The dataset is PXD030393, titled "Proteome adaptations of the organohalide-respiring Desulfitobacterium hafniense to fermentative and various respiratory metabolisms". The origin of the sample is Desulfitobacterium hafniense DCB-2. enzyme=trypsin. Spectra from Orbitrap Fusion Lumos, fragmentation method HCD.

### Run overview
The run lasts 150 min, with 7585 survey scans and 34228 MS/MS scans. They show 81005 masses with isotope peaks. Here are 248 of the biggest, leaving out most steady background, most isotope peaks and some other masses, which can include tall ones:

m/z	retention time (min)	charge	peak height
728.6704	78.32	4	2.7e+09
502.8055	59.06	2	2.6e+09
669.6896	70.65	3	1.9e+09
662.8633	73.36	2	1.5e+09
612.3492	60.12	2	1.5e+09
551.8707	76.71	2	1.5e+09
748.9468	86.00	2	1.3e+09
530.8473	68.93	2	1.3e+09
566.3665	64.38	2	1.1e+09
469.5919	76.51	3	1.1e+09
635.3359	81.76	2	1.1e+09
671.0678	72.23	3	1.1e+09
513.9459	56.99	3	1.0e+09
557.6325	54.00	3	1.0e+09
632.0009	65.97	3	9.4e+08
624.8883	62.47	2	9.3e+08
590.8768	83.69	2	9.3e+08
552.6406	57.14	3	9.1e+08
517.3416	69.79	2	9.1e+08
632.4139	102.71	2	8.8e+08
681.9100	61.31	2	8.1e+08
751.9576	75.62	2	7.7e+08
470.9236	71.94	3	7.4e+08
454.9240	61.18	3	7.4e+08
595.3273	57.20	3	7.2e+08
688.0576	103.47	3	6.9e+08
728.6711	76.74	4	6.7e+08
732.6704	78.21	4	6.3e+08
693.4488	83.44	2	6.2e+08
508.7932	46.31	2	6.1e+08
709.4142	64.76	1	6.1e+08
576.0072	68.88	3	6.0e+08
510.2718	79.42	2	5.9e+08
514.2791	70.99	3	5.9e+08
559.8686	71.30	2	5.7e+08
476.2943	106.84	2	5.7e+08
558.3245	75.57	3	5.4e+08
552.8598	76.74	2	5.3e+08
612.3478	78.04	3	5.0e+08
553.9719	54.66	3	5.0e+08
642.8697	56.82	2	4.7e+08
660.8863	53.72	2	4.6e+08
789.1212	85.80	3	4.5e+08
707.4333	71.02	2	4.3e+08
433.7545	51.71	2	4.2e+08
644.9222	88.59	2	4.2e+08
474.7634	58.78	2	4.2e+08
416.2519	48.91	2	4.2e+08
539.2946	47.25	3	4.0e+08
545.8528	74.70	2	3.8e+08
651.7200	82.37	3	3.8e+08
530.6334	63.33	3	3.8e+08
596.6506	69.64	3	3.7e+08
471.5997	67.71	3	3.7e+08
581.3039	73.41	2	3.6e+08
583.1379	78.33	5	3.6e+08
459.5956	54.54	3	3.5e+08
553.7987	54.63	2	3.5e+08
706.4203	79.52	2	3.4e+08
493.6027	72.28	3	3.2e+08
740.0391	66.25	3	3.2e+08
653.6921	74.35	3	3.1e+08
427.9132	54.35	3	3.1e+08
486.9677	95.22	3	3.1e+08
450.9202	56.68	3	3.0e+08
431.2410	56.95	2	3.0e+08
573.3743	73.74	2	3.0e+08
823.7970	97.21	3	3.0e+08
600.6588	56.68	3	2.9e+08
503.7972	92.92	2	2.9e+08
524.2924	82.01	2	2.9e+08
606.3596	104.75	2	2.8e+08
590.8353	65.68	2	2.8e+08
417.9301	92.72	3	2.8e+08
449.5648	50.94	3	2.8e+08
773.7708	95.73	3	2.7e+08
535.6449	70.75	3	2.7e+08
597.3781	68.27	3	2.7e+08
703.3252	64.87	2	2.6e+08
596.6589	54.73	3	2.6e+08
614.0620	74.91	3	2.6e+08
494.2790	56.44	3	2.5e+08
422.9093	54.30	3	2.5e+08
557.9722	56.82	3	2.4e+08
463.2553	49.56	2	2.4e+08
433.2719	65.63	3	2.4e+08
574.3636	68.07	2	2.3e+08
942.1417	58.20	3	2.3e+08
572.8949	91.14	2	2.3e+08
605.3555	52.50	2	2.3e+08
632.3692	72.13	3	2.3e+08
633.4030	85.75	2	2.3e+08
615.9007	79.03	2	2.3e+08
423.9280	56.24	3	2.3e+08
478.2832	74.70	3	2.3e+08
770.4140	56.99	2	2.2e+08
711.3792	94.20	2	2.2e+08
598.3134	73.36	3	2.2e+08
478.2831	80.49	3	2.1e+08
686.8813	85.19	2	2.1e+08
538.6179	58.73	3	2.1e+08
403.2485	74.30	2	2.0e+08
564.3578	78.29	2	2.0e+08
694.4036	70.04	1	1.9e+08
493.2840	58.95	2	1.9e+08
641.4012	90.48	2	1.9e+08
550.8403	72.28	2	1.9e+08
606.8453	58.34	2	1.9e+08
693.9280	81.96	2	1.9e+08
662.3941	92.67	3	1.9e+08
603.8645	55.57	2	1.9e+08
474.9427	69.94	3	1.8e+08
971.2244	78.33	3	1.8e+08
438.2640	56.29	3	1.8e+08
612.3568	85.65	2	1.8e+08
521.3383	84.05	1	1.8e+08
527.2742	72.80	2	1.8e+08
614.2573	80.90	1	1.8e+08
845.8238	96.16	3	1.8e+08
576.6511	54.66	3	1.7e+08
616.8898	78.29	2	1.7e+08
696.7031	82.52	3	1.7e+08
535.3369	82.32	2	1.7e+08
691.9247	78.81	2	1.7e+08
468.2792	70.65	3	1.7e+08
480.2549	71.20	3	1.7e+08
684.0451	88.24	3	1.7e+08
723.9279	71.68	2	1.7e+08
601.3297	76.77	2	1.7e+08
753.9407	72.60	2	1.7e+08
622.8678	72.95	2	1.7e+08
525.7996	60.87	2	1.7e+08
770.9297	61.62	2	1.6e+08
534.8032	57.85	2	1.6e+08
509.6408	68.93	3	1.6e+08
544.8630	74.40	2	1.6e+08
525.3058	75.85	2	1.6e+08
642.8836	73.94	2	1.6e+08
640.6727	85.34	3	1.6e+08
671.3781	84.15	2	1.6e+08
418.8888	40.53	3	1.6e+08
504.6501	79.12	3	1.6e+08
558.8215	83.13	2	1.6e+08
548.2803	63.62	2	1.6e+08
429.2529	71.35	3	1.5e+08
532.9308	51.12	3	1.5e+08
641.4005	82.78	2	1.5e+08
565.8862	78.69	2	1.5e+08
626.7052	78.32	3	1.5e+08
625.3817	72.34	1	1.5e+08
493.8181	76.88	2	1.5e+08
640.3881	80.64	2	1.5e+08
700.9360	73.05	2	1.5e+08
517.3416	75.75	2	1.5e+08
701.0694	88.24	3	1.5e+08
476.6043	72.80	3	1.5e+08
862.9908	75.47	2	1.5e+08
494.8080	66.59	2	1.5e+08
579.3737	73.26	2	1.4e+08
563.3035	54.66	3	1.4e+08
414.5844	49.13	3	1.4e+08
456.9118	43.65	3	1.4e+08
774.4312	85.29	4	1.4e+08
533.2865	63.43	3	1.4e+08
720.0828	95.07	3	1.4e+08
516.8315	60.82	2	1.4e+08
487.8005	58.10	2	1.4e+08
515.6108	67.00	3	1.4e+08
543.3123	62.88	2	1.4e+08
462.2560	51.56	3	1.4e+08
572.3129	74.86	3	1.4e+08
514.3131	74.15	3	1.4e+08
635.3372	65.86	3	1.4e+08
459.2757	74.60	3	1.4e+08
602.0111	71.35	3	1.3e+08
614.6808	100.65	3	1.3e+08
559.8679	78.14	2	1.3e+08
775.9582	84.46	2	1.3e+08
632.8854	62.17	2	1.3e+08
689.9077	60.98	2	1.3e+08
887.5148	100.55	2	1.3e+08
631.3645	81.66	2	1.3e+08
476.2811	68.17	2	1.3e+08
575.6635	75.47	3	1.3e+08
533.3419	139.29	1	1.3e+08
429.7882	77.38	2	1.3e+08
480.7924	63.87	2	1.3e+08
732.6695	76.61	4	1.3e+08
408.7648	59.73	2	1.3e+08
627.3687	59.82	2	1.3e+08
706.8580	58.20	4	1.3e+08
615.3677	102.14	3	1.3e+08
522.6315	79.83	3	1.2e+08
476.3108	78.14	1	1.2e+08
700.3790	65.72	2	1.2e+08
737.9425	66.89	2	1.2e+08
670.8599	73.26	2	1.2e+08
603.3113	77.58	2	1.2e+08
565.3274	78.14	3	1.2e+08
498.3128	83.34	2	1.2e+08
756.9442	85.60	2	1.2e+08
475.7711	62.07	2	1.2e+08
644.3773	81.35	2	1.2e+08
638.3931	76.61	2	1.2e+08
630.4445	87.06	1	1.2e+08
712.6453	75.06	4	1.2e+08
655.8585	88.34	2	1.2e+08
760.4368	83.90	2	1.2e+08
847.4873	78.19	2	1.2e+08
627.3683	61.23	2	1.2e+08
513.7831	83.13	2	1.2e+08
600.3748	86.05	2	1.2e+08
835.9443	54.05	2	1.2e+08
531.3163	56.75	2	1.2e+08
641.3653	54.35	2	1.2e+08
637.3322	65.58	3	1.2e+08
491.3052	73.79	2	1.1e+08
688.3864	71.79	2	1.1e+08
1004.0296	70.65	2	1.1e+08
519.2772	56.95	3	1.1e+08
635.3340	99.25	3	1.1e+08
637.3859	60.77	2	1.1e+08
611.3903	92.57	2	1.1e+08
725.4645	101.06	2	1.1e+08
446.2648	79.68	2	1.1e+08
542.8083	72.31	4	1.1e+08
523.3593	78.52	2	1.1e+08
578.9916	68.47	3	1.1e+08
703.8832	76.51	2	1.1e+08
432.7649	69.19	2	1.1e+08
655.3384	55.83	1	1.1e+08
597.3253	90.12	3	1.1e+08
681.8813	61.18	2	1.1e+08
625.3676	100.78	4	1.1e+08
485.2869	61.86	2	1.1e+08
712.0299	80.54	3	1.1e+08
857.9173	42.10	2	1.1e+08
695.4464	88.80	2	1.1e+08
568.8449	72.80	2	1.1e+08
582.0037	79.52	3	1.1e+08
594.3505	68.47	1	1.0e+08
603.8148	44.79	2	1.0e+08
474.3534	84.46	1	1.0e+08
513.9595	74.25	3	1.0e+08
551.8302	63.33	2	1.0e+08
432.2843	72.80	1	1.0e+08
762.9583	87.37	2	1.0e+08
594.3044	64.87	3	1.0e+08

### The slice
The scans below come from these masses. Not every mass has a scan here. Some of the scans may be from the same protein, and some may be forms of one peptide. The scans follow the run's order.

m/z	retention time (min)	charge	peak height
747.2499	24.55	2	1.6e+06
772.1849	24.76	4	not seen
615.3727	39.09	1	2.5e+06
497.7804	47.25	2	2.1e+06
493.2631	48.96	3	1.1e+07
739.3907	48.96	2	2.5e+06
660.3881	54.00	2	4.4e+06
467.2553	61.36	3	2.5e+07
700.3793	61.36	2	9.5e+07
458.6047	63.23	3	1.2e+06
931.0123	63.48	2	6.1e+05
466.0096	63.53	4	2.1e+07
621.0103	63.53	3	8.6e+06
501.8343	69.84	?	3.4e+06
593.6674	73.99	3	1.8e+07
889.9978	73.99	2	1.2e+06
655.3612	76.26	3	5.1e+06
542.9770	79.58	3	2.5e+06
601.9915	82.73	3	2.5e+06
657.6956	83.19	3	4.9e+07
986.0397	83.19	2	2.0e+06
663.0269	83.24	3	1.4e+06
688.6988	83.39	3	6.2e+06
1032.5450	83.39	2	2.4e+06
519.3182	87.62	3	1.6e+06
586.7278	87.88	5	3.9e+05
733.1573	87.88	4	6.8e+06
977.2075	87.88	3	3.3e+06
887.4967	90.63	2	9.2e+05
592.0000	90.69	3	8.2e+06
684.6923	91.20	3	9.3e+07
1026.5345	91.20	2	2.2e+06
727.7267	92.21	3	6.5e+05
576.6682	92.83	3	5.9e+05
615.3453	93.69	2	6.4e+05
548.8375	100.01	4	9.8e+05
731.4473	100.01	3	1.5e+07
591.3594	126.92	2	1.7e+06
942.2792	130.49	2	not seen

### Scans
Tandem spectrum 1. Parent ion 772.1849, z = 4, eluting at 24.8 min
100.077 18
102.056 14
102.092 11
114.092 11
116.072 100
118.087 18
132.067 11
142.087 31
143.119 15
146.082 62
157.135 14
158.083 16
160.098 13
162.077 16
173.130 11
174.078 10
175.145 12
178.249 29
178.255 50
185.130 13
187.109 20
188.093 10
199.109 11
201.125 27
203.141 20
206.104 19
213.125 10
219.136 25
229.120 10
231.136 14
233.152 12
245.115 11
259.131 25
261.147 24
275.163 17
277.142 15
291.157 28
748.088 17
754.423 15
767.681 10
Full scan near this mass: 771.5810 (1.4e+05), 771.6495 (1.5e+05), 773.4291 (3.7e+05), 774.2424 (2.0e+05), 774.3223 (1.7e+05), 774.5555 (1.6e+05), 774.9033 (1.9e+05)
Assignment: not identified

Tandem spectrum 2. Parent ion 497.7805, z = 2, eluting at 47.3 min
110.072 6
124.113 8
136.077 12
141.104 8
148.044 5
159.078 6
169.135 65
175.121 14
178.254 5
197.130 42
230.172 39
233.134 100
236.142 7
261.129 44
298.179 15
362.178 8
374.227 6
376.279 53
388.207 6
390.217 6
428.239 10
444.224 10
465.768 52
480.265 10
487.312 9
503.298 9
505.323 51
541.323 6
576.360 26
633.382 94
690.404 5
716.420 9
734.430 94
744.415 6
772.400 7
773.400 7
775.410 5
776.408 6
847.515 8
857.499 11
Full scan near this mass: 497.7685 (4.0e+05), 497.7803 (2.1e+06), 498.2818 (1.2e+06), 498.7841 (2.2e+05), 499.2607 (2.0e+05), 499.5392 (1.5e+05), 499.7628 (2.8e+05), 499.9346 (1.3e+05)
Assignment: M[Oxidation]LTGAEK[TMT6plex]
Confidence in the match: 99%
Other possibilities: n/a
Protein: DUF1858 domain-containing protein (Dhaf_1071, B8FZQ7)
What each peak is:
159.078  int(TG)
197.130  b2-CH4SO
230.172  whole tag
233.134  a2
261.129  b2
298.179  b3-CH4SO
362.178  b3
376.279  y1
487.312  y2-H2O
505.323  y2
576.360  y3
633.382  y4
716.420  y5-H2O
734.430  y5
847.515  y6

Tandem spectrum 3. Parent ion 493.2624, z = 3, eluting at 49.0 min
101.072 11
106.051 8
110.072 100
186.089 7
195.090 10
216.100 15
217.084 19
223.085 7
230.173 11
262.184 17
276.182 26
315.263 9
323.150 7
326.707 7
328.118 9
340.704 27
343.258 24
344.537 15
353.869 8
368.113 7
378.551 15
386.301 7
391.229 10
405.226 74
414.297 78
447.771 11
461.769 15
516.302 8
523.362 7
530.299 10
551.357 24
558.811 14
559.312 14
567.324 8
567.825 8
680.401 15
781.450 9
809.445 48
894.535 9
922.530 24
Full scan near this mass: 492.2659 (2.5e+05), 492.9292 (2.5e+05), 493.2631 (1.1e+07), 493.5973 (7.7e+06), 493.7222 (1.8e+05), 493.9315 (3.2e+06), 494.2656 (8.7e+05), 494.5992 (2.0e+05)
Assignment: [TMT6plex]-IAHEEIHGQQS
Confidence in the match: 99%
Other possibilities: n/a
Protein: Aspartate 1-decarboxylase (panD, B8FZE1)
What each peak is:
101.072  imm(Q)
106.051  y1
110.072  imm(H)
186.089  int(GQ)
195.090  int(HG)
216.100  y2-H2O
217.084  y2-NH3
230.173  whole tag
276.182  b3 2+
315.263  a1
323.150  int(HGQ)
340.704  b4 2+
343.258  b1
386.301  a2
405.226  b5 2+
414.297  b2
461.769  b6 2+
523.362  a3
530.299  b7 2+
551.357  b3
558.811  b8 2+
559.312  b8 2+ 13C
680.401  b4
781.450  a5
809.445  b5
894.535  a6
922.530  b6

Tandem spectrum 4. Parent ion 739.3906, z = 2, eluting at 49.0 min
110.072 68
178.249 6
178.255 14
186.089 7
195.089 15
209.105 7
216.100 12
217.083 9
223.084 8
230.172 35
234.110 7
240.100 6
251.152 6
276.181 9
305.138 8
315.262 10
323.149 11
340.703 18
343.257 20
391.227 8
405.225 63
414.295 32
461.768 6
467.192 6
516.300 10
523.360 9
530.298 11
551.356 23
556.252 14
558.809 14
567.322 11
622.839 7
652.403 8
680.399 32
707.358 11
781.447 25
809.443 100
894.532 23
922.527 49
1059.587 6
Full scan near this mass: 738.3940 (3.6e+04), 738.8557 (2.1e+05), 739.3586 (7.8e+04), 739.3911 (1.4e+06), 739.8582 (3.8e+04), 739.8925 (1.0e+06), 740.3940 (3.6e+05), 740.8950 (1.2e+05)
The same neutral mass as scan 3, in a different charge state and at about the same time. Recurring here: that scan's b3, b4, b5, b5 2+, b6, b6 2+, b7 2+ and b8 2+.
Assignment: [TMT6plex]-IAHEEIHGQQS
Confidence in the match: 99%
Other possibilities: n/a
Protein: Aspartate 1-decarboxylase (panD, B8FZE1)
What each peak is:
110.072  imm(H)
186.089  int(GQ)
195.089  int(HG)
209.105  int(AH)
216.100  y2-H2O
217.083  y2-NH3
230.172  whole tag
234.110  y2
251.152  int(IH)
315.262  a1
323.149  int(HGQ)
343.257  b1
405.225  b5 2+
414.295  b2
461.768  b6 2+
467.192  int(AHEE)
523.360  a3
530.298  b7 2+
551.356  b3
556.252  y5
558.809  b8 2+
622.839  b9 2+
652.403  a4
680.399  b4
781.447  a5
809.443  b5
894.532  a6
922.527  b6
1059.587  b7

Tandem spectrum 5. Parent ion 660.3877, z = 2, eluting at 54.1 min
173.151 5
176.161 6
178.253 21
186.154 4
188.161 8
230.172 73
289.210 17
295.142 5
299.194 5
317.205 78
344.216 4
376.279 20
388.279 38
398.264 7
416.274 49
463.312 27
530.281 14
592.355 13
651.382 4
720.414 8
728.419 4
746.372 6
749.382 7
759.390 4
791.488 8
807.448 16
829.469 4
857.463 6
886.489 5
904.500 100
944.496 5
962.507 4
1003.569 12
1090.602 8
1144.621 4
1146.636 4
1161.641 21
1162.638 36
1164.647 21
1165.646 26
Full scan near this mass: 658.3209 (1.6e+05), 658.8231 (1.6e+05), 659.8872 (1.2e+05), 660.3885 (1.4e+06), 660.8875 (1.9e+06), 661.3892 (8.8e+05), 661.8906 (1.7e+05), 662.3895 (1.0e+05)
Assignment: [TMT6plex]-SVPSQESK[TMT6plex]
Confidence in the match: 99%
Other possibilities: n/a
Protein: Translation initiation factor IF-2 (infB, Q24UI6)
What each peak is:
230.172  whole tag
289.210  a1
317.205  b1
376.279  y1
388.279  a2
398.264  b2-H2O
416.274  b2
463.312  y2
592.355  y3
651.382  parent-H2O 2+
720.414  y4
728.419  b5
807.448  y5
829.469  a6
857.463  b6
886.489  y6-H2O
904.500  y6
944.496  b7
1003.569  y7

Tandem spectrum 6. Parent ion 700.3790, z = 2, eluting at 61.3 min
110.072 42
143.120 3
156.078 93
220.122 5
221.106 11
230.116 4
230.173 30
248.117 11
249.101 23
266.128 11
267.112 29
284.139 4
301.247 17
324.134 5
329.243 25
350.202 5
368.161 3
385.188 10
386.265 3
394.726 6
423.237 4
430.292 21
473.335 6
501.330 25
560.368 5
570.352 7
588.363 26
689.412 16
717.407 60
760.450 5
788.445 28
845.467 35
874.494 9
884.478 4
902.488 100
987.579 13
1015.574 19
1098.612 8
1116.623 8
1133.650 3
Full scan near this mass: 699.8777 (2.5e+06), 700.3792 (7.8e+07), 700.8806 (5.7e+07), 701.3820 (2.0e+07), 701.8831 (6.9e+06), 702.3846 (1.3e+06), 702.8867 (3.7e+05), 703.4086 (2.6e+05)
Assignment: [TMT6plex]-VTASEAGGITQH
Confidence in the match: 99%
Other possibilities: n/a
Protein: Translation initiation factor IF-2 (infB, Q24UI6)
What each peak is:
110.072  imm(H)
156.078  y1
230.116  int(TQ)
230.173  whole tag
266.128  y2-H2O
267.112  y2-NH3
284.139  y2
301.247  a1
329.243  b1
368.161  y3-NH3
385.188  y3
430.292  b2
473.335  a3
501.330  b3
560.368  a4
570.352  b4-H2O
588.363  b4
689.412  a5
717.407  b5
760.450  a6
788.445  b6
845.467  b7
874.494  a8
884.478  b8-H2O
902.488  b8
987.579  a9
1015.574  b9
1098.612  b10-H2O
1116.623  b10

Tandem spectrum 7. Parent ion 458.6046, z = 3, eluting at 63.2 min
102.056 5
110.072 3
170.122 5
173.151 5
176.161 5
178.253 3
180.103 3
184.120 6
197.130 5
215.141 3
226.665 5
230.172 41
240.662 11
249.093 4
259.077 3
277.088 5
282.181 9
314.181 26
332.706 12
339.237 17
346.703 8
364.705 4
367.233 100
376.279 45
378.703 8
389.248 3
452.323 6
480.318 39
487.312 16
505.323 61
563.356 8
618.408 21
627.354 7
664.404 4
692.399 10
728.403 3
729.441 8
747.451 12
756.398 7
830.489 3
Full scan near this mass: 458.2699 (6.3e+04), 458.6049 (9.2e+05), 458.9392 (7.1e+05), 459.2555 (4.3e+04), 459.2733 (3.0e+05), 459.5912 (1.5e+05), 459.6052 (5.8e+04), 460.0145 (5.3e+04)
Assignment: [TMT6plex]-HIM[Oxidation]ELEK[TMT6plex]
Confidence in the match: 99%
Other possibilities: n/a
Protein: Transcriptional regulator, LysR family (Dhaf_1831, B8FQI3)
What each peak is:
102.056  imm(E)
110.072  imm(H)
184.120  b1 2+
230.172  whole tag
240.662  b2 2+
249.093  int(M[Oxidation]E-CO)
259.077  int(M[Oxidation]E-H2O)
277.088  int(M[Oxidation]E)
314.181  b3 2+
339.237  a1
367.233  b1
376.279  y1
378.703  b4 2+
452.323  a2
480.318  b2
487.312  y2-H2O
505.323  y2
563.356  b3-CH4SO
618.408  y3
627.354  b3
692.399  b4-CH4SO
728.403  a4
729.441  y4-H2O
747.451  y4
756.398  b4
830.489  y5-CH4SO

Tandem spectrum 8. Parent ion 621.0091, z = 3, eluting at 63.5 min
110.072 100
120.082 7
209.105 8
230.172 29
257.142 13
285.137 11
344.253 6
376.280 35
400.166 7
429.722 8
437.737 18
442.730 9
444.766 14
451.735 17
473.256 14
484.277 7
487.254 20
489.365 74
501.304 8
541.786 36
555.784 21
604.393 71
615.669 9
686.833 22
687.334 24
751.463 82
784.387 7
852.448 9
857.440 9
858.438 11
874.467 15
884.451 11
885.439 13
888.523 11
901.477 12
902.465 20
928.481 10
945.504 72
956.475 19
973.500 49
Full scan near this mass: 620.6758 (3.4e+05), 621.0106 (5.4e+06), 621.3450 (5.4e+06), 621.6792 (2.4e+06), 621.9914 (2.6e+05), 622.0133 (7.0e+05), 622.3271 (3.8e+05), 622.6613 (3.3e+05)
Assignment: [TMT6plex]-RDENGTAHFDLK[TMT6plex]
Confidence in the match: 99%
Other possibilities: n/a
Protein: DUF177 domain-containing protein (Dhaf_3825, B8FRT1)
What each peak is:
110.072  imm(H)
120.082  imm(F)
209.105  int(AH)
230.172  whole tag
257.142  int(HF-CO)
285.137  int(HF)
376.280  y1
400.166  int(HFD)
442.730  b6-H2O 2+
444.766  y5 2+
451.735  b6 2+
484.277  b2-NH3
487.254  b7 2+
489.365  y2
501.304  b2
555.784  b8 2+
604.393  y3
686.833  b10 2+
687.334  b10 2+ 13C
751.463  y4
784.387  b5-NH3
874.467  a6
884.451  b6-H2O
885.439  b6-NH3
888.523  y5
902.465  b6
945.504  a7
956.475  b7-NH3
973.500  b7

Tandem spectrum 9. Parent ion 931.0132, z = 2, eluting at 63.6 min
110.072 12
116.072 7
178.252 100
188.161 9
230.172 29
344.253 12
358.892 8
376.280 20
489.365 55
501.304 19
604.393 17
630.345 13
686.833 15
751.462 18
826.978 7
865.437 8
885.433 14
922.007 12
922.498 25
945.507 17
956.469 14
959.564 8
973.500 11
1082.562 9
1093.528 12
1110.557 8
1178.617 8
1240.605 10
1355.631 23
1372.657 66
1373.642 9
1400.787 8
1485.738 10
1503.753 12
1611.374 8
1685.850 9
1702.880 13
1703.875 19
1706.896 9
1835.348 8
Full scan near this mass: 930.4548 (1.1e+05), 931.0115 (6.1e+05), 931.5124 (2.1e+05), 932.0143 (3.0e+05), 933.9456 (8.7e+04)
Same neutral mass as scan 8, at another charge and at about the same time. Shared peaks include scan 8's b2, b7, b10 2+, y1, y2, y3 and y4.
Assignment: [TMT6plex]-RDENGTAHFDLK[TMT6plex]
Confidence in the match: 99%
Other possibilities: n/a
Protein: DUF177 domain-containing protein (Dhaf_3825, B8FRT1)
What each peak is:
110.072  imm(H)
230.172  whole tag
376.280  y1
489.365  y2
501.304  b2
604.393  y3
630.345  b3
686.833  b10 2+
751.462  y4
885.433  b6-NH3
922.007  parent-H2O 2+
922.498  parent-NH3 2+
945.507  a7
956.469  b7-NH3
959.564  y6
973.500  b7
1082.562  a8
1093.528  b8-NH3
1110.557  b8
1240.605  b9-NH3
1355.631  b10-NH3
1372.657  b10
1485.738  b11

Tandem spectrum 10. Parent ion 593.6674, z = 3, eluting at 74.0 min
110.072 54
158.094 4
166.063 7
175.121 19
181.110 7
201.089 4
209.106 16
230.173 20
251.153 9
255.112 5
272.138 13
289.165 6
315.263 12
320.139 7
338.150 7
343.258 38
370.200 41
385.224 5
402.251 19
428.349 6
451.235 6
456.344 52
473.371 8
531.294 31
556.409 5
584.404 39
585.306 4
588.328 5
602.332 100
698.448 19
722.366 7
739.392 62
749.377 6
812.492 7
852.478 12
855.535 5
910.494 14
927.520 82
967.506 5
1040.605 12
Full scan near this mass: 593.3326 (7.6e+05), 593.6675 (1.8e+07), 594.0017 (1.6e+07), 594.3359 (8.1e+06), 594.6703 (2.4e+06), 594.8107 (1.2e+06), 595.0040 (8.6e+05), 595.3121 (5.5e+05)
Assignment: [TMT6plex]-LLQNNDIHAEINR
Confidence in the match: 99%
Other possibilities: n/a
Protein: Hydrogenase accessory protein HypB (Dhaf_4943, B8G0K0)
What each peak is:
110.072  imm(H)
158.094  y1-NH3
175.121  y1
181.110  int(HA-CO)
201.089  int(AE)
209.106  int(HA)
230.173  whole tag
251.153  int(IH)
272.138  y2-NH3
289.165  y2
315.263  a1
320.139  int(HAE-H2O)
338.150  int(HAE)
343.258  b1
370.200  y6 2+
385.224  y3-NH3
402.251  y3
428.349  a2
451.235  int(IHAE)
456.344  b2
531.294  y4
556.409  a3
584.404  b3
585.306  y5-NH3
602.332  y5
698.448  b4
722.366  y6-NH3
739.392  y6
812.492  b5
852.478  y7
910.494  b6-NH3
927.520  b6
967.506  y8
1040.605  b7

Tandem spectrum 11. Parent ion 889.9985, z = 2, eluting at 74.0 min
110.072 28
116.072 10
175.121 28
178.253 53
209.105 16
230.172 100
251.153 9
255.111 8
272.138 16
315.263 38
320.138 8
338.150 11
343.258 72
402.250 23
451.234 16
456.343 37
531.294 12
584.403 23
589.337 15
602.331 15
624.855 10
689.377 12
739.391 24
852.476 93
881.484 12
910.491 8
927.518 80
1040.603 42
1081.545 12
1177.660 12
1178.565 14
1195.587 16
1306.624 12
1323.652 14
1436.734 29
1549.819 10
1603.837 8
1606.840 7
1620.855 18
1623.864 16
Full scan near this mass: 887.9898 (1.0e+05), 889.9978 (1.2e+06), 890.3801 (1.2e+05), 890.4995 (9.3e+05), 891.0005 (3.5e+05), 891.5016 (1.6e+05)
Same neutral mass as scan 10, at another charge and at about the same time. Shared peaks include scan 10's b6, b7, y1, y3, y4, y5, y6 and y7.
Assignment: [TMT6plex]-LLQNNDIHAEINR
Confidence in the match: 99%
Other possibilities: n/a
Protein: Hydrogenase accessory protein HypB (Dhaf_4943, B8G0K0)
What each peak is:
110.072  imm(H)
175.121  y1
209.105  int(HA)
230.172  whole tag
251.153  int(IH)
272.138  y2-NH3
315.263  a1
320.138  int(HAE-H2O)
338.150  int(HAE)
343.258  b1
402.250  y3
451.234  int(IHAE)
456.343  b2
531.294  y4
584.403  b3
589.337  b8 2+
602.331  y5
624.855  b9 2+
689.377  b10 2+
739.391  y6
852.476  y7
881.484  parent-NH3 2+
910.491  b6-NH3
927.518  b6
1040.603  b7
1081.545  y9
1177.660  b8
1178.565  y10-NH3
1195.587  y10
1306.624  y11-NH3
1323.652  y11
1436.734  y12

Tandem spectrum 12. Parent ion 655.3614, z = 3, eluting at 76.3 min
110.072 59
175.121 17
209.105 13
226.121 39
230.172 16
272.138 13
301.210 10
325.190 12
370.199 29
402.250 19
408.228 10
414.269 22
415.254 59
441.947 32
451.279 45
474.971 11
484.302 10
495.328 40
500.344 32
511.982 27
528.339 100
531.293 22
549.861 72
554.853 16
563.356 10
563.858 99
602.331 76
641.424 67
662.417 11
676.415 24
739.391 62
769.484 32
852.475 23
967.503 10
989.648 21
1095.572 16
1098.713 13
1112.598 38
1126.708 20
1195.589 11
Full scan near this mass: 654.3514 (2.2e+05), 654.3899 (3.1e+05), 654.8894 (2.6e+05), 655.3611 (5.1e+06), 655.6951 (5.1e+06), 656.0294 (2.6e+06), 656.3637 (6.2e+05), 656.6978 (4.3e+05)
Relative to scan 11, the neutral mass is about 185.08 Da heavier. Shared peaks include scan 11's y1, y3, y4, y5, y6, y7 and y10. Moved by the same mass: that scan's b1 to 528.339 (b3 here), b2 to 641.424 (b4 here), b3 to 769.484 (b5 here), b6 to 1112.598 (b8 here).
Assignment: [TMT6plex]-ANLLQNNDIHAEINR
Confidence in the match: 99%
Other possibilities: n/a
Protein: Hydrogenase accessory protein HypB (Dhaf_4943, B8G0K0)
What each peak is:
110.072  imm(H)
175.121  y1
209.105  int(HA)
230.172  whole tag
272.138  y2-NH3
301.210  b1
370.199  y6 2+
402.250  y3
415.254  b2
500.344  a3
528.339  b3
531.293  y4
602.331  y5
641.424  b4
739.391  y6
769.484  b5
852.475  y7
967.503  y8
1095.572  b8-NH3
1112.598  b8
1195.589  y10

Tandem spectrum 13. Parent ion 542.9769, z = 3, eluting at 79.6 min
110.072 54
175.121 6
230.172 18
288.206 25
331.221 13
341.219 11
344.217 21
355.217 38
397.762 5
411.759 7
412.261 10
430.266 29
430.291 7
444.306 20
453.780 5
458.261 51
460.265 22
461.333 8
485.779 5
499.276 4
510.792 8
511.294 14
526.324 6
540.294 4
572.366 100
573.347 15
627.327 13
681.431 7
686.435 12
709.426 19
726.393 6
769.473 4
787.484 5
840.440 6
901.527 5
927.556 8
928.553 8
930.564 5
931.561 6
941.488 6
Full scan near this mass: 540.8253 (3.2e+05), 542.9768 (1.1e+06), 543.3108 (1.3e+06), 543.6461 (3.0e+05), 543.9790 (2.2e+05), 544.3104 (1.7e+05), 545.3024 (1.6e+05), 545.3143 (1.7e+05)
Assignment: [TMT6plex]-TELITNVSHDIR
Confidence in the match: 99%
Other possibilities: n/a
Protein: histidine kinase (Dhaf_2939, B8FYN9)
What each peak is:
110.072  imm(H)
175.121  y1
230.172  whole tag
288.206  y2
331.221  b1
460.265  b2
540.294  y4
573.347  b3
627.327  y5
686.435  b4
726.393  y6
769.473  b5-H2O
787.484  b5
840.440  y7
901.527  b6
941.488  y8

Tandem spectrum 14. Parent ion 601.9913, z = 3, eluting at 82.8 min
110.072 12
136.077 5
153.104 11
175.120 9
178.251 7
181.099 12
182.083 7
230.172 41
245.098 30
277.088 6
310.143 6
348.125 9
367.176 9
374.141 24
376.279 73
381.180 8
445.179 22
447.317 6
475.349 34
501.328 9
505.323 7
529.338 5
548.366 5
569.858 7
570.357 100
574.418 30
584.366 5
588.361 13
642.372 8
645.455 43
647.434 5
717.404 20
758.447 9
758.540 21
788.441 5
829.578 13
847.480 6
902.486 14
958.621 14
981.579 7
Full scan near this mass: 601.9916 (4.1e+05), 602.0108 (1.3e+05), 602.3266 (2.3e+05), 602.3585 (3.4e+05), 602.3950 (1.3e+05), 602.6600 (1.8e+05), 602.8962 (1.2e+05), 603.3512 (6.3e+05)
Against scan 6, this peptide measures about 404.21 Da heavier. The peaks in common include scan 6's b3, b4, b5, b6 and b8.
Assignment: [TMT6plex]-VTASEAGGITQHIGAY
Confidence in the match: 80%
Other possibilities: n/a
Protein: Translation initiation factor IF-2 (infB, Q24UI6), if the peptide is right
What each peak is:
110.072  imm(H)
136.077  imm(Y)
182.083  y1
230.172  whole tag
310.143  y3
501.328  b3
588.361  b4
717.404  b5
788.441  b6
902.486  b8

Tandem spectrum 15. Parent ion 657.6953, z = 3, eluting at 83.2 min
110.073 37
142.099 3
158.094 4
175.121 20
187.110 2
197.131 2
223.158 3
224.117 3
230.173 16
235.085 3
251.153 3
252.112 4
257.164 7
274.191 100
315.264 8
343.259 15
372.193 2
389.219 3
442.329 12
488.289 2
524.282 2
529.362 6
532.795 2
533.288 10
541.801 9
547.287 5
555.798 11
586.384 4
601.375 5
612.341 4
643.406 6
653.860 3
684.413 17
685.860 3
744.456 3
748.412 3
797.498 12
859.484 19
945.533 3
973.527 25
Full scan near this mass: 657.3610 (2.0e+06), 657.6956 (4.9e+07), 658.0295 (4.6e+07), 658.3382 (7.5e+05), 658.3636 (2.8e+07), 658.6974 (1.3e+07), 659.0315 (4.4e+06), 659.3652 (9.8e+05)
Assignment: [TMT6plex]-IVSGGTDNHLM[Oxidation]LVDVR
Confidence in the match: 99%
Other possibilities: n/a
Protein: Serine hydroxymethyltransferase (glyA, B8FZ69)
What each peak is:
110.073  imm(H)
158.094  y1-NH3
175.121  y1
187.110  int(VS)
223.158  int(HL-CO)
224.117  int(NH-CO)
230.173  whole tag
251.153  int(HL)
252.112  int(NH)
257.164  y2-NH3
274.191  y2
315.264  a1
343.259  b1
372.193  y3-NH3
389.219  y3
442.329  b2
488.289  y4
529.362  b3
547.287  b9-NH3 2+
555.798  b9 2+
586.384  b4
601.375  y5
612.341  b10 2+
643.406  b5
684.413  y6-CH4SO
685.860  b11 2+
744.456  b6
748.412  y6
797.498  y7-CH4SO
859.484  b7
945.533  a8
973.527  b8

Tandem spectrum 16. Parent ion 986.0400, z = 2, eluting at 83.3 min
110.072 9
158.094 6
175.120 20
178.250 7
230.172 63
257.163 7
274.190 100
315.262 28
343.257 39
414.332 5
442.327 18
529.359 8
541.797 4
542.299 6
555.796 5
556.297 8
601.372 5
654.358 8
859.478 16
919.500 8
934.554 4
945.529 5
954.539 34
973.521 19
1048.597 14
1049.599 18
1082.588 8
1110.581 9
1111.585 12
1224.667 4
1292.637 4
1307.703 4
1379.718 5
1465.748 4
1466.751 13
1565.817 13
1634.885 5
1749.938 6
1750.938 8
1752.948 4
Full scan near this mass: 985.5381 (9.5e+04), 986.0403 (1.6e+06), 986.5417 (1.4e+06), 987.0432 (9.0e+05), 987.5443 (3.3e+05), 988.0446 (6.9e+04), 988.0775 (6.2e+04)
Same neutral mass as scan 15, at another charge and at about the same time. The peaks in common include that scan's b2, b3, b7, b8, b9 2+, y1, y2 and y5.
Assignment: [TMT6plex]-IVSGGTDNHLM[Oxidation]LVDVR
Confidence in the match: 99%
Other possibilities: n/a
Protein: Serine hydroxymethyltransferase (glyA, B8FZ69)
What each peak is:
110.072  imm(H)
158.094  y1-NH3
175.120  y1
230.172  whole tag
257.163  y2-NH3
274.190  y2
315.262  a1
343.257  b1
414.332  a2
442.327  b2
529.359  b3
555.796  b9 2+
601.372  y5
859.478  b7
934.554  y8-CH4SO
945.529  a8
973.521  b8
1048.597  y9-CH4SO
1049.599  y9-CH4SO 13C
1082.588  a9
1110.581  b9
1111.585  b9 13C
1465.748  y14-CH4SO
1466.751  b12-NH3

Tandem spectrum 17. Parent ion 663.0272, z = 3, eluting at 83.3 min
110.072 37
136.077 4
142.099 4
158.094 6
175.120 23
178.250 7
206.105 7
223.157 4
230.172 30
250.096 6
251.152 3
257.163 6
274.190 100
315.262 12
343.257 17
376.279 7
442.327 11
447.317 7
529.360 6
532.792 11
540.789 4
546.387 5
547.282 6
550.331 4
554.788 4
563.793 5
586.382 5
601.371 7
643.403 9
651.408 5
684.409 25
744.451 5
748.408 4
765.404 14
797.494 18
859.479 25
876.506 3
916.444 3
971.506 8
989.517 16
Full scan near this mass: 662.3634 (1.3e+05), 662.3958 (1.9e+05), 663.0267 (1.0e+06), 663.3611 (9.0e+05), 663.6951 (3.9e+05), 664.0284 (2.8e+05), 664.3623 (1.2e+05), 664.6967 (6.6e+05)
Assignment: [TMT6plex]-IVSGGTDNH[Oxidation]LM[Oxidation]LVDVR
Confidence in the match: 40%
Other possibilities: n/a
Protein: Serine hydroxymethyltransferase (glyA, B8FZ69), if the peptide is right
What each peak is:
110.072  imm(H)
158.094  y1-NH3
175.120  y1
230.172  whole tag
257.163  y2-NH3
274.190  y2
315.262  a1
343.257  b1
442.327  b2
529.360  b3
554.788  b9-H2O 2+
563.793  b9 2+
586.382  b4
601.371  y5
643.403  b5
684.409  y6-CH4SO
744.451  b6
748.408  y6
797.494  y7-CH4SO
859.479  b7

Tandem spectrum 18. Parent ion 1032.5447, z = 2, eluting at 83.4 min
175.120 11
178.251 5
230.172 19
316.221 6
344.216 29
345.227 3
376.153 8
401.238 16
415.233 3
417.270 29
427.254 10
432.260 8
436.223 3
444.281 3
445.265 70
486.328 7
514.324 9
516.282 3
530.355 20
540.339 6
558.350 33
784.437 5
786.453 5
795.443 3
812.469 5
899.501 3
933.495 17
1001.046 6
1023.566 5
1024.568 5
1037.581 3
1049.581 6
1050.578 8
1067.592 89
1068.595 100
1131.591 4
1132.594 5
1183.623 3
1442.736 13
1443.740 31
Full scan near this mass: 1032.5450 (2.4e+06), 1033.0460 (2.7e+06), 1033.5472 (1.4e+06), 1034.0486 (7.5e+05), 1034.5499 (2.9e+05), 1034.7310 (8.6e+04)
Assignment: [TMT6plex]-NTIPYDPASPM[Oxidation]VTSGIR
Confidence in the match: 90%
Other possibilities: n/a
Protein: Serine hydroxymethyltransferase (glyA, B8FZ69)
What each peak is:
175.120  y1
230.172  whole tag
316.221  a1
344.216  b1
345.227  y3
376.153  int(PYD)
415.233  y4-NH3
417.270  a2
427.254  b2-H2O
432.260  y4
445.265  b2
516.282  y5-NH3
530.355  a3
540.339  b3-H2O
558.350  b3
812.469  y8-CH4SO
899.501  y9-CH4SO
933.495  b6
1067.592  y11-CH4SO
1068.595  y11-CH4SO 13C
1131.591  y11
1132.594  y11 13C
1442.736  y14-CH4SO

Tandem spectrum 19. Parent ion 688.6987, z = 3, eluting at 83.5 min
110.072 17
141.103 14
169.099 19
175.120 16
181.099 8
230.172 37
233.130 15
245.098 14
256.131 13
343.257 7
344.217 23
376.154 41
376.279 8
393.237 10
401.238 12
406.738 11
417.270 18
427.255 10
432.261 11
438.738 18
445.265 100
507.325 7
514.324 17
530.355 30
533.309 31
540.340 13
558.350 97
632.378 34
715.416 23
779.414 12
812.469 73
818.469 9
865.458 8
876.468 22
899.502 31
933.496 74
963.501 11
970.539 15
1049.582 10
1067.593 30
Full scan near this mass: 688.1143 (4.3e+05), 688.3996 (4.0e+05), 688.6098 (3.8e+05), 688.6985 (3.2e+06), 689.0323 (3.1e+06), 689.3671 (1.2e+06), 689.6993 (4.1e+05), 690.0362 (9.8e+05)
The same neutral mass as scan 18, in a different charge state and at about the same time. Recurring here: that scan's b1, b2, b3, b6, y1 and y4.
Assignment: [TMT6plex]-NTIPYDPASPM[Oxidation]VTSGIR
Confidence in the match: 99%
Other possibilities: n/a
Protein: Serine hydroxymethyltransferase (glyA, B8FZ69)
What each peak is:
141.103  int(PA-CO)
169.099  int(PA)
175.120  y1
230.172  whole tag
245.098  int(PM[Oxidation])
256.131  int(PAS)
344.217  b1
376.154  int(PYD)
406.738  y8-CH4SO 2+
417.270  a2
427.255  b2-H2O
432.261  y4
438.738  y8 2+
445.265  b2
530.355  a3
533.309  y5
540.340  b3-H2O
558.350  b3
632.378  y6
715.416  y7-CH4SO
779.414  y7
812.469  y8-CH4SO
818.469  b5
876.468  y8
899.502  y9-CH4SO
933.496  b6
963.501  y9
970.539  y10-CH4SO
1067.593  y11-CH4SO

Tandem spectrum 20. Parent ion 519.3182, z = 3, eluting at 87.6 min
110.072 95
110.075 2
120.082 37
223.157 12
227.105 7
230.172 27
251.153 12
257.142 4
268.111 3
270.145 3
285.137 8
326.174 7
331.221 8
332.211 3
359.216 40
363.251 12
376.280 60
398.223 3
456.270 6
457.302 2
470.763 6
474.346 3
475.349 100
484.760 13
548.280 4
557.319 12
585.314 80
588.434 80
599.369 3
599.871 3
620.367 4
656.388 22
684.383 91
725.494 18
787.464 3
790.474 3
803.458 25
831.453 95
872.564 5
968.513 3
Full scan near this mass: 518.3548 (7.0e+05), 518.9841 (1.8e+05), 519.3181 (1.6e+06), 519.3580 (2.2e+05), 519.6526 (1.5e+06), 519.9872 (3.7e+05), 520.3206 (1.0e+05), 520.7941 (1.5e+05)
Assignment: [TMT6plex]-EPEVFHLVK[TMT6plex]
Confidence in the match: 99%
Other possibilities: n/a
Protein: Transcriptional regulator, LysR family (Dhaf_1831, B8FQI3)
What each peak is:
110.072  imm(H)
120.082  imm(F)
223.157  int(HL-CO)
227.105  int(PE)
230.172  whole tag
251.153  int(HL)
257.142  int(FH-CO)
285.137  int(FH)
326.174  int(PEV)
331.221  a1
359.216  b1
363.251  y4 2+
376.280  y1
398.223  int(FHL)
456.270  b2
475.349  y2
484.760  b6 2+
557.319  a3
585.314  b3
588.434  y3
599.369  y8 2+
599.871  y8 2+ 13C
656.388  a4
684.383  b4
725.494  y4
803.458  a5
831.453  b5
872.564  y5
968.513  b6

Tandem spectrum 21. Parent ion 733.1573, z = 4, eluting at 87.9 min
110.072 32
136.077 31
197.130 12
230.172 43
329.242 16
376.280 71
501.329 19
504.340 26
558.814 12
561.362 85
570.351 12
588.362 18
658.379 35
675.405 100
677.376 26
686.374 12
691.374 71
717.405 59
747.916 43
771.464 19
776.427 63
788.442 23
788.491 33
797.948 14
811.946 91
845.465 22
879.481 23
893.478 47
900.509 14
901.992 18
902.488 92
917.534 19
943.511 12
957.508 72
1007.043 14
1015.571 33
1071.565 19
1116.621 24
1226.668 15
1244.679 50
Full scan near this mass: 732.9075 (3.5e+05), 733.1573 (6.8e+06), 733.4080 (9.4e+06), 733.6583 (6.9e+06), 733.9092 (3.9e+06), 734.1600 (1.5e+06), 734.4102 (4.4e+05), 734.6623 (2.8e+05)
Relative to scan 6, the neutral mass is about 1529.86 Da heavier. Recurring here: scan 6's b3, b4, b5, b6, b7, b8, b9 and b10.
Assignment: [TMT6plex]-VTASEAGGITQHIGAYQVEINGQK[TMT6plex]
Confidence in the match: 99%
Other possibilities: n/a
Protein: Translation initiation factor IF-2 (infB, Q24UI6)
What each peak is:
110.072  imm(H)
136.077  imm(Y)
230.172  whole tag
329.242  b1
376.280  y1
501.329  b3
504.340  y2
561.362  y3
570.351  b4-H2O
588.362  b4
658.379  y4-NH3
675.405  y4
691.374  b12 2+
717.405  b5
747.916  b13 2+
771.464  y5-NH3
776.427  b14 2+
788.442  b6
788.491  y5
811.946  b15 2+
845.465  b7
893.478  b16 2+
900.509  y6-NH3
902.488  b8
917.534  y6
957.508  b17 2+
1007.043  b18 2+
1015.571  b9
1071.565  b19 2+
1116.621  b10
1226.668  b11-H2O
1244.679  b11

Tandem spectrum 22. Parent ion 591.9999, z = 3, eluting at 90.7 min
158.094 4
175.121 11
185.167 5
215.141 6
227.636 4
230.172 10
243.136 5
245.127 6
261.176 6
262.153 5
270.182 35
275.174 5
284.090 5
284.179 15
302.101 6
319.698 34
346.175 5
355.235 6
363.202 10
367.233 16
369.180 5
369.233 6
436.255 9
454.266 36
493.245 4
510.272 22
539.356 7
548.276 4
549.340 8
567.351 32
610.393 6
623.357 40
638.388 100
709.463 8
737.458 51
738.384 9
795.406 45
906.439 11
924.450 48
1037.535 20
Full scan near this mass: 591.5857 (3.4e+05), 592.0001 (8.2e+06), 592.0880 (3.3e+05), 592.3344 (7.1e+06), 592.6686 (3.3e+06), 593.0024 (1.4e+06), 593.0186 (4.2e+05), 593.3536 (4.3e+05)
Assignment: [TMT6plex]-HSIAVIEGDIFTSR
Confidence in the match: 99%
Other possibilities: n/a
Protein: Hydrogenase accessory protein HypB (Dhaf_4943, B8G0K0)
What each peak is:
158.094  y1-NH3
175.121  y1
215.141  int(IE-CO)
227.636  b2 2+
230.172  whole tag
243.136  int(IE)
245.127  y2-NH3
262.153  y2
275.174  b3-H2O 2+
284.090  int(EGD-H2O)
284.179  b3 2+
302.101  int(EGD)
319.698  b4 2+
346.175  y3-NH3
363.202  y3
367.233  b1
369.233  b5 2+
436.255  b2-H2O
454.266  b2
493.245  y4-NH3
510.272  y4
539.356  a3
549.340  b3-H2O
567.351  b3
610.393  a4
623.357  y5
638.388  b4
709.463  a5
737.458  b5
738.384  y6
795.406  y7
906.439  y8-H2O
924.450  y8
1037.535  y9

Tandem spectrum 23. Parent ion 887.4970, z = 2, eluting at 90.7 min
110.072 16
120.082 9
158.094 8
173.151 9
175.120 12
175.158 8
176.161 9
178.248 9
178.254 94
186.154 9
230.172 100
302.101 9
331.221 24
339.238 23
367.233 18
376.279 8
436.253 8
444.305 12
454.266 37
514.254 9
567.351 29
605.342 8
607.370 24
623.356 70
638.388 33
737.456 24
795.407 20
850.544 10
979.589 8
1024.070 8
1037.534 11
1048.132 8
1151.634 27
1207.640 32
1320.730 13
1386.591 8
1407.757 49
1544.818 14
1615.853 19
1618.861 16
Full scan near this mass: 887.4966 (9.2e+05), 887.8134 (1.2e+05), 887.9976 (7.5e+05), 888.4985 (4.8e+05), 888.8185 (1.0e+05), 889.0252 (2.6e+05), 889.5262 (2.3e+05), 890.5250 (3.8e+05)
Same neutral mass as scan 22, in a different charge state and at about the same time. Recurring here: scan 22's b2, b3, b4, b5, y1, y5, y7 and y9.
Assignment: [TMT6plex]-HSIAVIEGDIFTSR
Confidence in the match: 99%
Other possibilities: n/a
Protein: Hydrogenase accessory protein HypB (Dhaf_4943, B8G0K0)
What each peak is:
110.072  imm(H)
120.082  imm(F)
158.094  y1-NH3
175.120  y1
230.172  whole tag
302.101  int(EGD)
339.238  a1
367.233  b1
436.253  b2-H2O
454.266  b2
567.351  b3
605.342  y5-H2O
623.356  y5
638.388  b4
737.456  b5
795.407  y7
850.544  b6
979.589  b7
1037.534  y9
1151.634  b9
1207.640  y11
1320.730  y12
1407.757  y13

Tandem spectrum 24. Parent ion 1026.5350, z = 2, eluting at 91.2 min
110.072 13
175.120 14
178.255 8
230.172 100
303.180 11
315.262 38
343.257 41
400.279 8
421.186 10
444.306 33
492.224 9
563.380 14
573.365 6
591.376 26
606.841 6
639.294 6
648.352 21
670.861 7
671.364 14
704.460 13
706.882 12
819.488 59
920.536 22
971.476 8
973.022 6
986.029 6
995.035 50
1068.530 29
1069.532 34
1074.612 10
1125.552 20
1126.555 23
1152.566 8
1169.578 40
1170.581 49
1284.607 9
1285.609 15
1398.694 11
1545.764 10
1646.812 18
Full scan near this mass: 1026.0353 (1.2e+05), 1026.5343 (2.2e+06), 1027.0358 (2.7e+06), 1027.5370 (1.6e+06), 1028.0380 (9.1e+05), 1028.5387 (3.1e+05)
Assignment: [TMT6plex]-ITFLDTPGHEAFTAM[Oxidation]R
Confidence in the match: 99%
Other possibilities: n/a
Protein: Translation initiation factor IF-2 (infB, Q24UI6)
What each peak is:
110.072  imm(H)
175.120  y1
230.172  whole tag
315.262  a1
343.257  b1
421.186  int(PGHE)
444.306  b2
492.224  int(PGHEA)
563.380  a3
573.365  b3-H2O
591.376  b3
639.294  int(PGHEAF)
648.352  y6-CH4SO
670.861  b10 2+
704.460  b4
819.488  b5
920.536  b6
971.476  y9-CH4SO
1068.530  y10-CH4SO
1069.532  y10-CH4SO 13C
1074.612  b8
1169.578  y11-CH4SO
1170.581  y11-CH4SO 13C
1284.607  y12-CH4SO

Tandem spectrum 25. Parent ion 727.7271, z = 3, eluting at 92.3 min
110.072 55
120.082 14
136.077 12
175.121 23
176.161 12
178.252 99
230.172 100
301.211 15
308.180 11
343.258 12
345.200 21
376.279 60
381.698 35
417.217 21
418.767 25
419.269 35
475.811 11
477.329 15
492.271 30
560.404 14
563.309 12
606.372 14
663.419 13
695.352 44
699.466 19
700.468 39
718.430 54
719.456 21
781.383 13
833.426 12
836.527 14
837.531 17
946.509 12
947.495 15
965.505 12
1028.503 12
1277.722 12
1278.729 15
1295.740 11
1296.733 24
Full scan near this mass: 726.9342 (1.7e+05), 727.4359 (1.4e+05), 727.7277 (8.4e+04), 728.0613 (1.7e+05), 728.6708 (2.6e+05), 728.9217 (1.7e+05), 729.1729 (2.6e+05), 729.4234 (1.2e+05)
Assignment: [TMT6plex]-HTFM[Oxidation]AILC[Carbamidomethyl]NEIETK[TMT6plex]
Confidence in the match: 99%
Other possibilities: n/a
Protein: ATPase AAA-type core domain-containing protein (Dhaf_4680, B8FXS6)
What each peak is:
110.072  imm(H)
120.082  imm(F)
230.172  whole tag
308.180  b3 2+
376.279  y1
381.698  b4 2+
417.217  b5 2+
477.329  y2
606.372  y3
719.456  y4
833.426  b5
946.509  b6

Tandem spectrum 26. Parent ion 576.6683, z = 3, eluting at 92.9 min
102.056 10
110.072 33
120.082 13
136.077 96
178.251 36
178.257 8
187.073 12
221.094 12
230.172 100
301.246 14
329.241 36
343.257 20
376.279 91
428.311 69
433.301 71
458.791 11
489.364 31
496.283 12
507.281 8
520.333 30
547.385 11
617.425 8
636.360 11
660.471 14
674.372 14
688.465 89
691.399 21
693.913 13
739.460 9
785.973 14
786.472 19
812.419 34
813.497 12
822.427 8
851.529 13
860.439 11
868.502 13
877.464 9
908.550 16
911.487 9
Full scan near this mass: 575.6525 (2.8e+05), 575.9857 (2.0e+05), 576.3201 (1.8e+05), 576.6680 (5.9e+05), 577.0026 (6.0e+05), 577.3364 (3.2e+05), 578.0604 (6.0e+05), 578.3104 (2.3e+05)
Assignment: [TMT6plex]-VVFIYGENGSGK[TMT6plex]
Confidence in the match: 99%
Other possibilities: n/a
Protein: ATPase AAA-type core domain-containing protein (Dhaf_4680, B8FXS6)
What each peak is:
102.056  imm(E)
120.082  imm(F)
136.077  imm(Y)
187.073  int(GE)
221.094  int(YG)
230.172  whole tag
301.246  a1
329.241  b1
376.279  y1
428.311  b2
433.301  y2
520.333  y3
547.385  a3
660.471  a4
674.372  y5-NH3
688.465  b4
691.399  y5
851.529  b5
860.439  y7-NH3
877.464  y7
908.550  b6

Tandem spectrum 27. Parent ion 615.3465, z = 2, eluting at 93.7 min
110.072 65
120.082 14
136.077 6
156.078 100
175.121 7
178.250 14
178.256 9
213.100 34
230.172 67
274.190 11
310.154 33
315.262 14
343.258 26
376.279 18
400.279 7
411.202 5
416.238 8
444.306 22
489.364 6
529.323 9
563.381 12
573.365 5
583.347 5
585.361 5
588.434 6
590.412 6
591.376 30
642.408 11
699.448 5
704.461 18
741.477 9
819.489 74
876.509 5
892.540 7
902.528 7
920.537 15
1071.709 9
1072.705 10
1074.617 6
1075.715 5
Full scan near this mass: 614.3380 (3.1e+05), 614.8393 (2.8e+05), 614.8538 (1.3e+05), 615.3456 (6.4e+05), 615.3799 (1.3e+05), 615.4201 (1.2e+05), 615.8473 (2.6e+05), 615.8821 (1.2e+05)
Compared with scan 24, the neutral mass is about 822.38 Da lighter. Shared peaks include scan 24's b1, b2, b3, b4, b5, b6 and b8.
Assignment: [TMT6plex]-ITFLDTPGH
Confidence in the match: 99%
Other possibilities: n/a
Protein: Translation initiation factor IF-2 (infB, Q24UI6)
What each peak is:
110.072  imm(H)
120.082  imm(F)
156.078  y1
213.100  y2
230.172  whole tag
310.154  y3
315.262  a1
343.258  b1
411.202  y4
444.306  b2
563.381  a3
573.365  b3-H2O
591.376  b3
704.461  b4
819.489  b5
892.540  a6
902.528  b6-H2O
920.537  b6
1074.617  b8

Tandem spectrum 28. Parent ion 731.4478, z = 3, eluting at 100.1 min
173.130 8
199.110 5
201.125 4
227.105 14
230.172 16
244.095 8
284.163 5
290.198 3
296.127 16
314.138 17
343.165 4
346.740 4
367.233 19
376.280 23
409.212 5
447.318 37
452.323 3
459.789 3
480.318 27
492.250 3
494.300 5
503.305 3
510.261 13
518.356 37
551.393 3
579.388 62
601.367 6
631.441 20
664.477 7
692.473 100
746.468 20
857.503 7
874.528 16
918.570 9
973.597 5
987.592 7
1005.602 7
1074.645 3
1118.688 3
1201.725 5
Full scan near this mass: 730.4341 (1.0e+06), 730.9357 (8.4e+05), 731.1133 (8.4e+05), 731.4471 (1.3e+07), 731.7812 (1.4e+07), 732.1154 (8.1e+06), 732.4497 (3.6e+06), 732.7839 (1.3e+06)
Assignment: [TMT6plex]-HIVIPESLTVQDLAAK[TMT6plex]
Confidence in the match: 99%
Other possibilities: n/a
Protein: Translation initiation factor IF-2 (infB, Q24UI6)
What each peak is:
173.130  int(SL-CO)
199.110  int(PE-CO)
201.125  int(SL)
227.105  int(PE)
230.172  whole tag
244.095  int(QD)
290.198  b3 2+
296.127  int(PES-H2O)
314.138  int(PES)
343.165  int(VQD)
346.740  b4 2+
367.233  b1
376.280  y1
447.318  y2
452.323  a2
459.789  b6 2+
480.318  b2
494.300  b7-H2O 2+
503.305  b7 2+
518.356  y3
551.393  a3
579.388  b3
601.367  b9-H2O 2+
631.441  y4
664.477  a4
692.473  b4
746.468  y5
857.503  y6-NH3
874.528  y6
918.570  b6
973.597  y7
987.592  b7-H2O
1005.602  b7
1074.645  y8
1118.688  b8
1201.725  b9-H2O

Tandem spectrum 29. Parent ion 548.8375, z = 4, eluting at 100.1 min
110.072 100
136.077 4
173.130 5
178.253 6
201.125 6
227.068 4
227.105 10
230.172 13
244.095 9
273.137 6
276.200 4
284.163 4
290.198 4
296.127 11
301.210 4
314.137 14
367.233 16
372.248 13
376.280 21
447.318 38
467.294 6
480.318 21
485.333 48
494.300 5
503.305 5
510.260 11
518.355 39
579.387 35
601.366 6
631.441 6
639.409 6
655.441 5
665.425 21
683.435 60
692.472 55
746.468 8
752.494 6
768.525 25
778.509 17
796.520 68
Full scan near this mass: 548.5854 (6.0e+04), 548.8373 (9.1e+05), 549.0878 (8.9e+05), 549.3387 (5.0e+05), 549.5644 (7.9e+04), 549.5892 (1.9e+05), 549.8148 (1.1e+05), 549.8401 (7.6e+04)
Same neutral mass as scan 28, at another charge and at about the same time. Shared peaks include that scan's b3 2+, b4, b7 2+, y1, y2, y3, y4 and y5.
Assignment: [TMT6plex]-HIVIPESLTVQDLAAK[TMT6plex]
Confidence in the match: 99%
Other possibilities: n/a
Protein: Translation initiation factor IF-2 (infB, Q24UI6)
What each peak is:
110.072  imm(H)
173.130  int(SL-CO)
201.125  int(SL)
227.105  int(PE)
230.172  whole tag
244.095  int(QD)
290.198  b3 2+
296.127  int(PES-H2O)
314.137  int(PES)
367.233  b1
376.280  y1
447.318  y2
480.318  b2
494.300  b7-H2O 2+
503.305  b7 2+
518.355  y3
579.387  b3
601.366  b9-H2O 2+
631.441  y4
692.472  b4
746.468  y5

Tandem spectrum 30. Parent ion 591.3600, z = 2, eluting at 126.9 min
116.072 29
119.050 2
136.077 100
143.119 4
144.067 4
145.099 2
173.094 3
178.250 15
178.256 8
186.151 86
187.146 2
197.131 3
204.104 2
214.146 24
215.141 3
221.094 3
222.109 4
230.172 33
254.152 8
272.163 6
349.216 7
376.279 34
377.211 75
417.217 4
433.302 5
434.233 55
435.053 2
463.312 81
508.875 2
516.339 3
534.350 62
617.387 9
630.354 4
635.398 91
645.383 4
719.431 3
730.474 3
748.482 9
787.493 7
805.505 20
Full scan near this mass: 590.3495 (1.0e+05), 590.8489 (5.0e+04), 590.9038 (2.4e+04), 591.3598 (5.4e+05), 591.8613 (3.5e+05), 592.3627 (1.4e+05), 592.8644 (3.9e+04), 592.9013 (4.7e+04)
Assignment: [TMT6plex]-M[Oxidation]TLGASK[TMT6plex]
Confidence in the match: 35%
Other possibilities: n/a
Protein: Uncharacterized protein (Q8L173), if the peptide is right
What each peak is:
230.172  whole tag
254.152  int(TLG-H2O)
272.163  int(TLG)
349.216  a1
376.279  y1
377.211  b1
463.312  y2
516.339  y3-H2O
534.350  y3
630.354  b4-H2O
787.493  y6-H2O
805.505  y6

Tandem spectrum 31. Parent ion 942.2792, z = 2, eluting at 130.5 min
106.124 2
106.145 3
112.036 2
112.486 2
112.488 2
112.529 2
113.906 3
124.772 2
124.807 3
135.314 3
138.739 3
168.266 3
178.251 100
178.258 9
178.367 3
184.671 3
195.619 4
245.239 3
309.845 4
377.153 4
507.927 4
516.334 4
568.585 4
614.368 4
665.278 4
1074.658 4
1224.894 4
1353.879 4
Assignment: unassigned

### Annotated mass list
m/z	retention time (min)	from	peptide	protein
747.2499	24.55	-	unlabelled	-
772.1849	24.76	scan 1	unlabelled	-
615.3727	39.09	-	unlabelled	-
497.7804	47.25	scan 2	M[Oxidation]LTGAEK[TMT6plex]	DUF1858 domain-containing protein (B8FZQ7)
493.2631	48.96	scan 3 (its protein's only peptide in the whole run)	[TMT6plex]-IAHEEIHGQQS	panD (rests on one peptide)
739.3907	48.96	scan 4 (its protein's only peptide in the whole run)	[TMT6plex]-IAHEEIHGQQS	panD (rests on one peptide)
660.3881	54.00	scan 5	[TMT6plex]-SVPSQESK[TMT6plex]	infB
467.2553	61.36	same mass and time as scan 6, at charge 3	[TMT6plex]-VTASEAGGITQH	infB
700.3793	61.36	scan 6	[TMT6plex]-VTASEAGGITQH	infB
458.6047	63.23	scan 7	[TMT6plex]-HIM[Oxidation]ELEK[TMT6plex]	Transcriptional regulator, LysR family (B8FQI3)
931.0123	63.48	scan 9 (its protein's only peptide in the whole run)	[TMT6plex]-RDENGTAHFDLK[TMT6plex]	DUF177 domain-containing protein (B8FRT1) (rests on one peptide)
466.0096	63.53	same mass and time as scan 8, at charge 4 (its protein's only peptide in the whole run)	[TMT6plex]-RDENGTAHFDLK[TMT6plex]	DUF177 domain-containing protein (B8FRT1) (rests on one peptide)
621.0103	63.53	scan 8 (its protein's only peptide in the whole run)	[TMT6plex]-RDENGTAHFDLK[TMT6plex]	DUF177 domain-containing protein (B8FRT1) (rests on one peptide)
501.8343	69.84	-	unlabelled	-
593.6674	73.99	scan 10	[TMT6plex]-LLQNNDIHAEINR	Hydrogenase accessory protein HypB (B8G0K0)
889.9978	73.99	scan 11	[TMT6plex]-LLQNNDIHAEINR	Hydrogenase accessory protein HypB (B8G0K0)
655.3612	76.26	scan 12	[TMT6plex]-ANLLQNNDIHAEINR	Hydrogenase accessory protein HypB (B8G0K0)
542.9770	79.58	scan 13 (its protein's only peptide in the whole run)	[TMT6plex]-TELITNVSHDIR	histidine kinase (B8FYN9) (rests on one peptide)
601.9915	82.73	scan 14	[TMT6plex]-VTASEAGGITQHIGAY (uncertain)	infB, if the peptide is right
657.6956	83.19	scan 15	[TMT6plex]-IVSGGTDNHLM[Oxidation]LVDVR	glyA
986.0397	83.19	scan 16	[TMT6plex]-IVSGGTDNHLM[Oxidation]LVDVR	glyA
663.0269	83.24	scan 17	[TMT6plex]-IVSGGTDNH[Oxidation]LM[Oxidation]LVDVR (only a guess)	glyA, if the peptide is right
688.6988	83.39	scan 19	[TMT6plex]-NTIPYDPASPM[Oxidation]VTSGIR	glyA
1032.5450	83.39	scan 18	[TMT6plex]-NTIPYDPASPM[Oxidation]VTSGIR	glyA
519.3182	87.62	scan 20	[TMT6plex]-EPEVFHLVK[TMT6plex]	Transcriptional regulator, LysR family (B8FQI3)
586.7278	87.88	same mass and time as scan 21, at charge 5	[TMT6plex]-VTASEAGGITQHIGAYQVEINGQK[TMT6plex]	infB
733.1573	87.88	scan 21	[TMT6plex]-VTASEAGGITQHIGAYQVEINGQK[TMT6plex]	infB
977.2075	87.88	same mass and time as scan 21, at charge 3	[TMT6plex]-VTASEAGGITQHIGAYQVEINGQK[TMT6plex]	infB
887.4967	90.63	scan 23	[TMT6plex]-HSIAVIEGDIFTSR	Hydrogenase accessory protein HypB (B8G0K0)
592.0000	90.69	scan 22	[TMT6plex]-HSIAVIEGDIFTSR	Hydrogenase accessory protein HypB (B8G0K0)
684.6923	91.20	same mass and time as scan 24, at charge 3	[TMT6plex]-ITFLDTPGHEAFTAM[Oxidation]R	infB
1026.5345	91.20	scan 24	[TMT6plex]-ITFLDTPGHEAFTAM[Oxidation]R	infB
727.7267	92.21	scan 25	[TMT6plex]-HTFM[Oxidation]AILC[Carbamidomethyl]NEIETK[TMT6plex]	ATPase AAA-type core domain-containing protein (B8FXS6)
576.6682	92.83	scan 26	[TMT6plex]-VVFIYGENGSGK[TMT6plex]	ATPase AAA-type core domain-containing protein (B8FXS6)
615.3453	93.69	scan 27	[TMT6plex]-ITFLDTPGH	infB
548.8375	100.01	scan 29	[TMT6plex]-HIVIPESLTVQDLAAK[TMT6plex]	infB
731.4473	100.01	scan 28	[TMT6plex]-HIVIPESLTVQDLAAK[TMT6plex]	infB
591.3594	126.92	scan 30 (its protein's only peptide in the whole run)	[TMT6plex]-M[Oxidation]TLGASK[TMT6plex] (only a guess)	Uncharacterized protein (Q8L173), if the peptide is right (rests on one peptide)
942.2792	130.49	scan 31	unlabelled	-

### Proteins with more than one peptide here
- Scans 5, 6, 21, 24, 27, 28 and 29: 6 peptides of Translation initiation factor IF-2 (infB, Q24UI6). These scans cover residues 64-71, 392-407 and 498-537 of its 971 residues. Scan 14 may belong here too.
- Scans 7 and 20: 2 peptides of Transcriptional regulator, LysR family (Dhaf_1831, B8FQI3). These scans cover residues 35-41 and 75-83 of its 298 residues.
- Scans 10, 11, 12, 22 and 23: 3 peptides of Hydrogenase accessory protein HypB (Dhaf_4943, B8G0K0). These scans cover residues 11-25 and 61-74 of its 225 residues.
- Scans 15, 16, 18 and 19: 2 peptides of Serine hydroxymethyltransferase (glyA, B8FZ69). These scans cover residues 307-322 and 345-361 of its 417 residues. Scan 17 may belong here too.
- Scans 25 and 26: 2 peptides of ATPase AAA-type core domain-containing protein (Dhaf_4680, B8FXS6). These scans cover residues 30-41 and 190-203 of its 458 residues.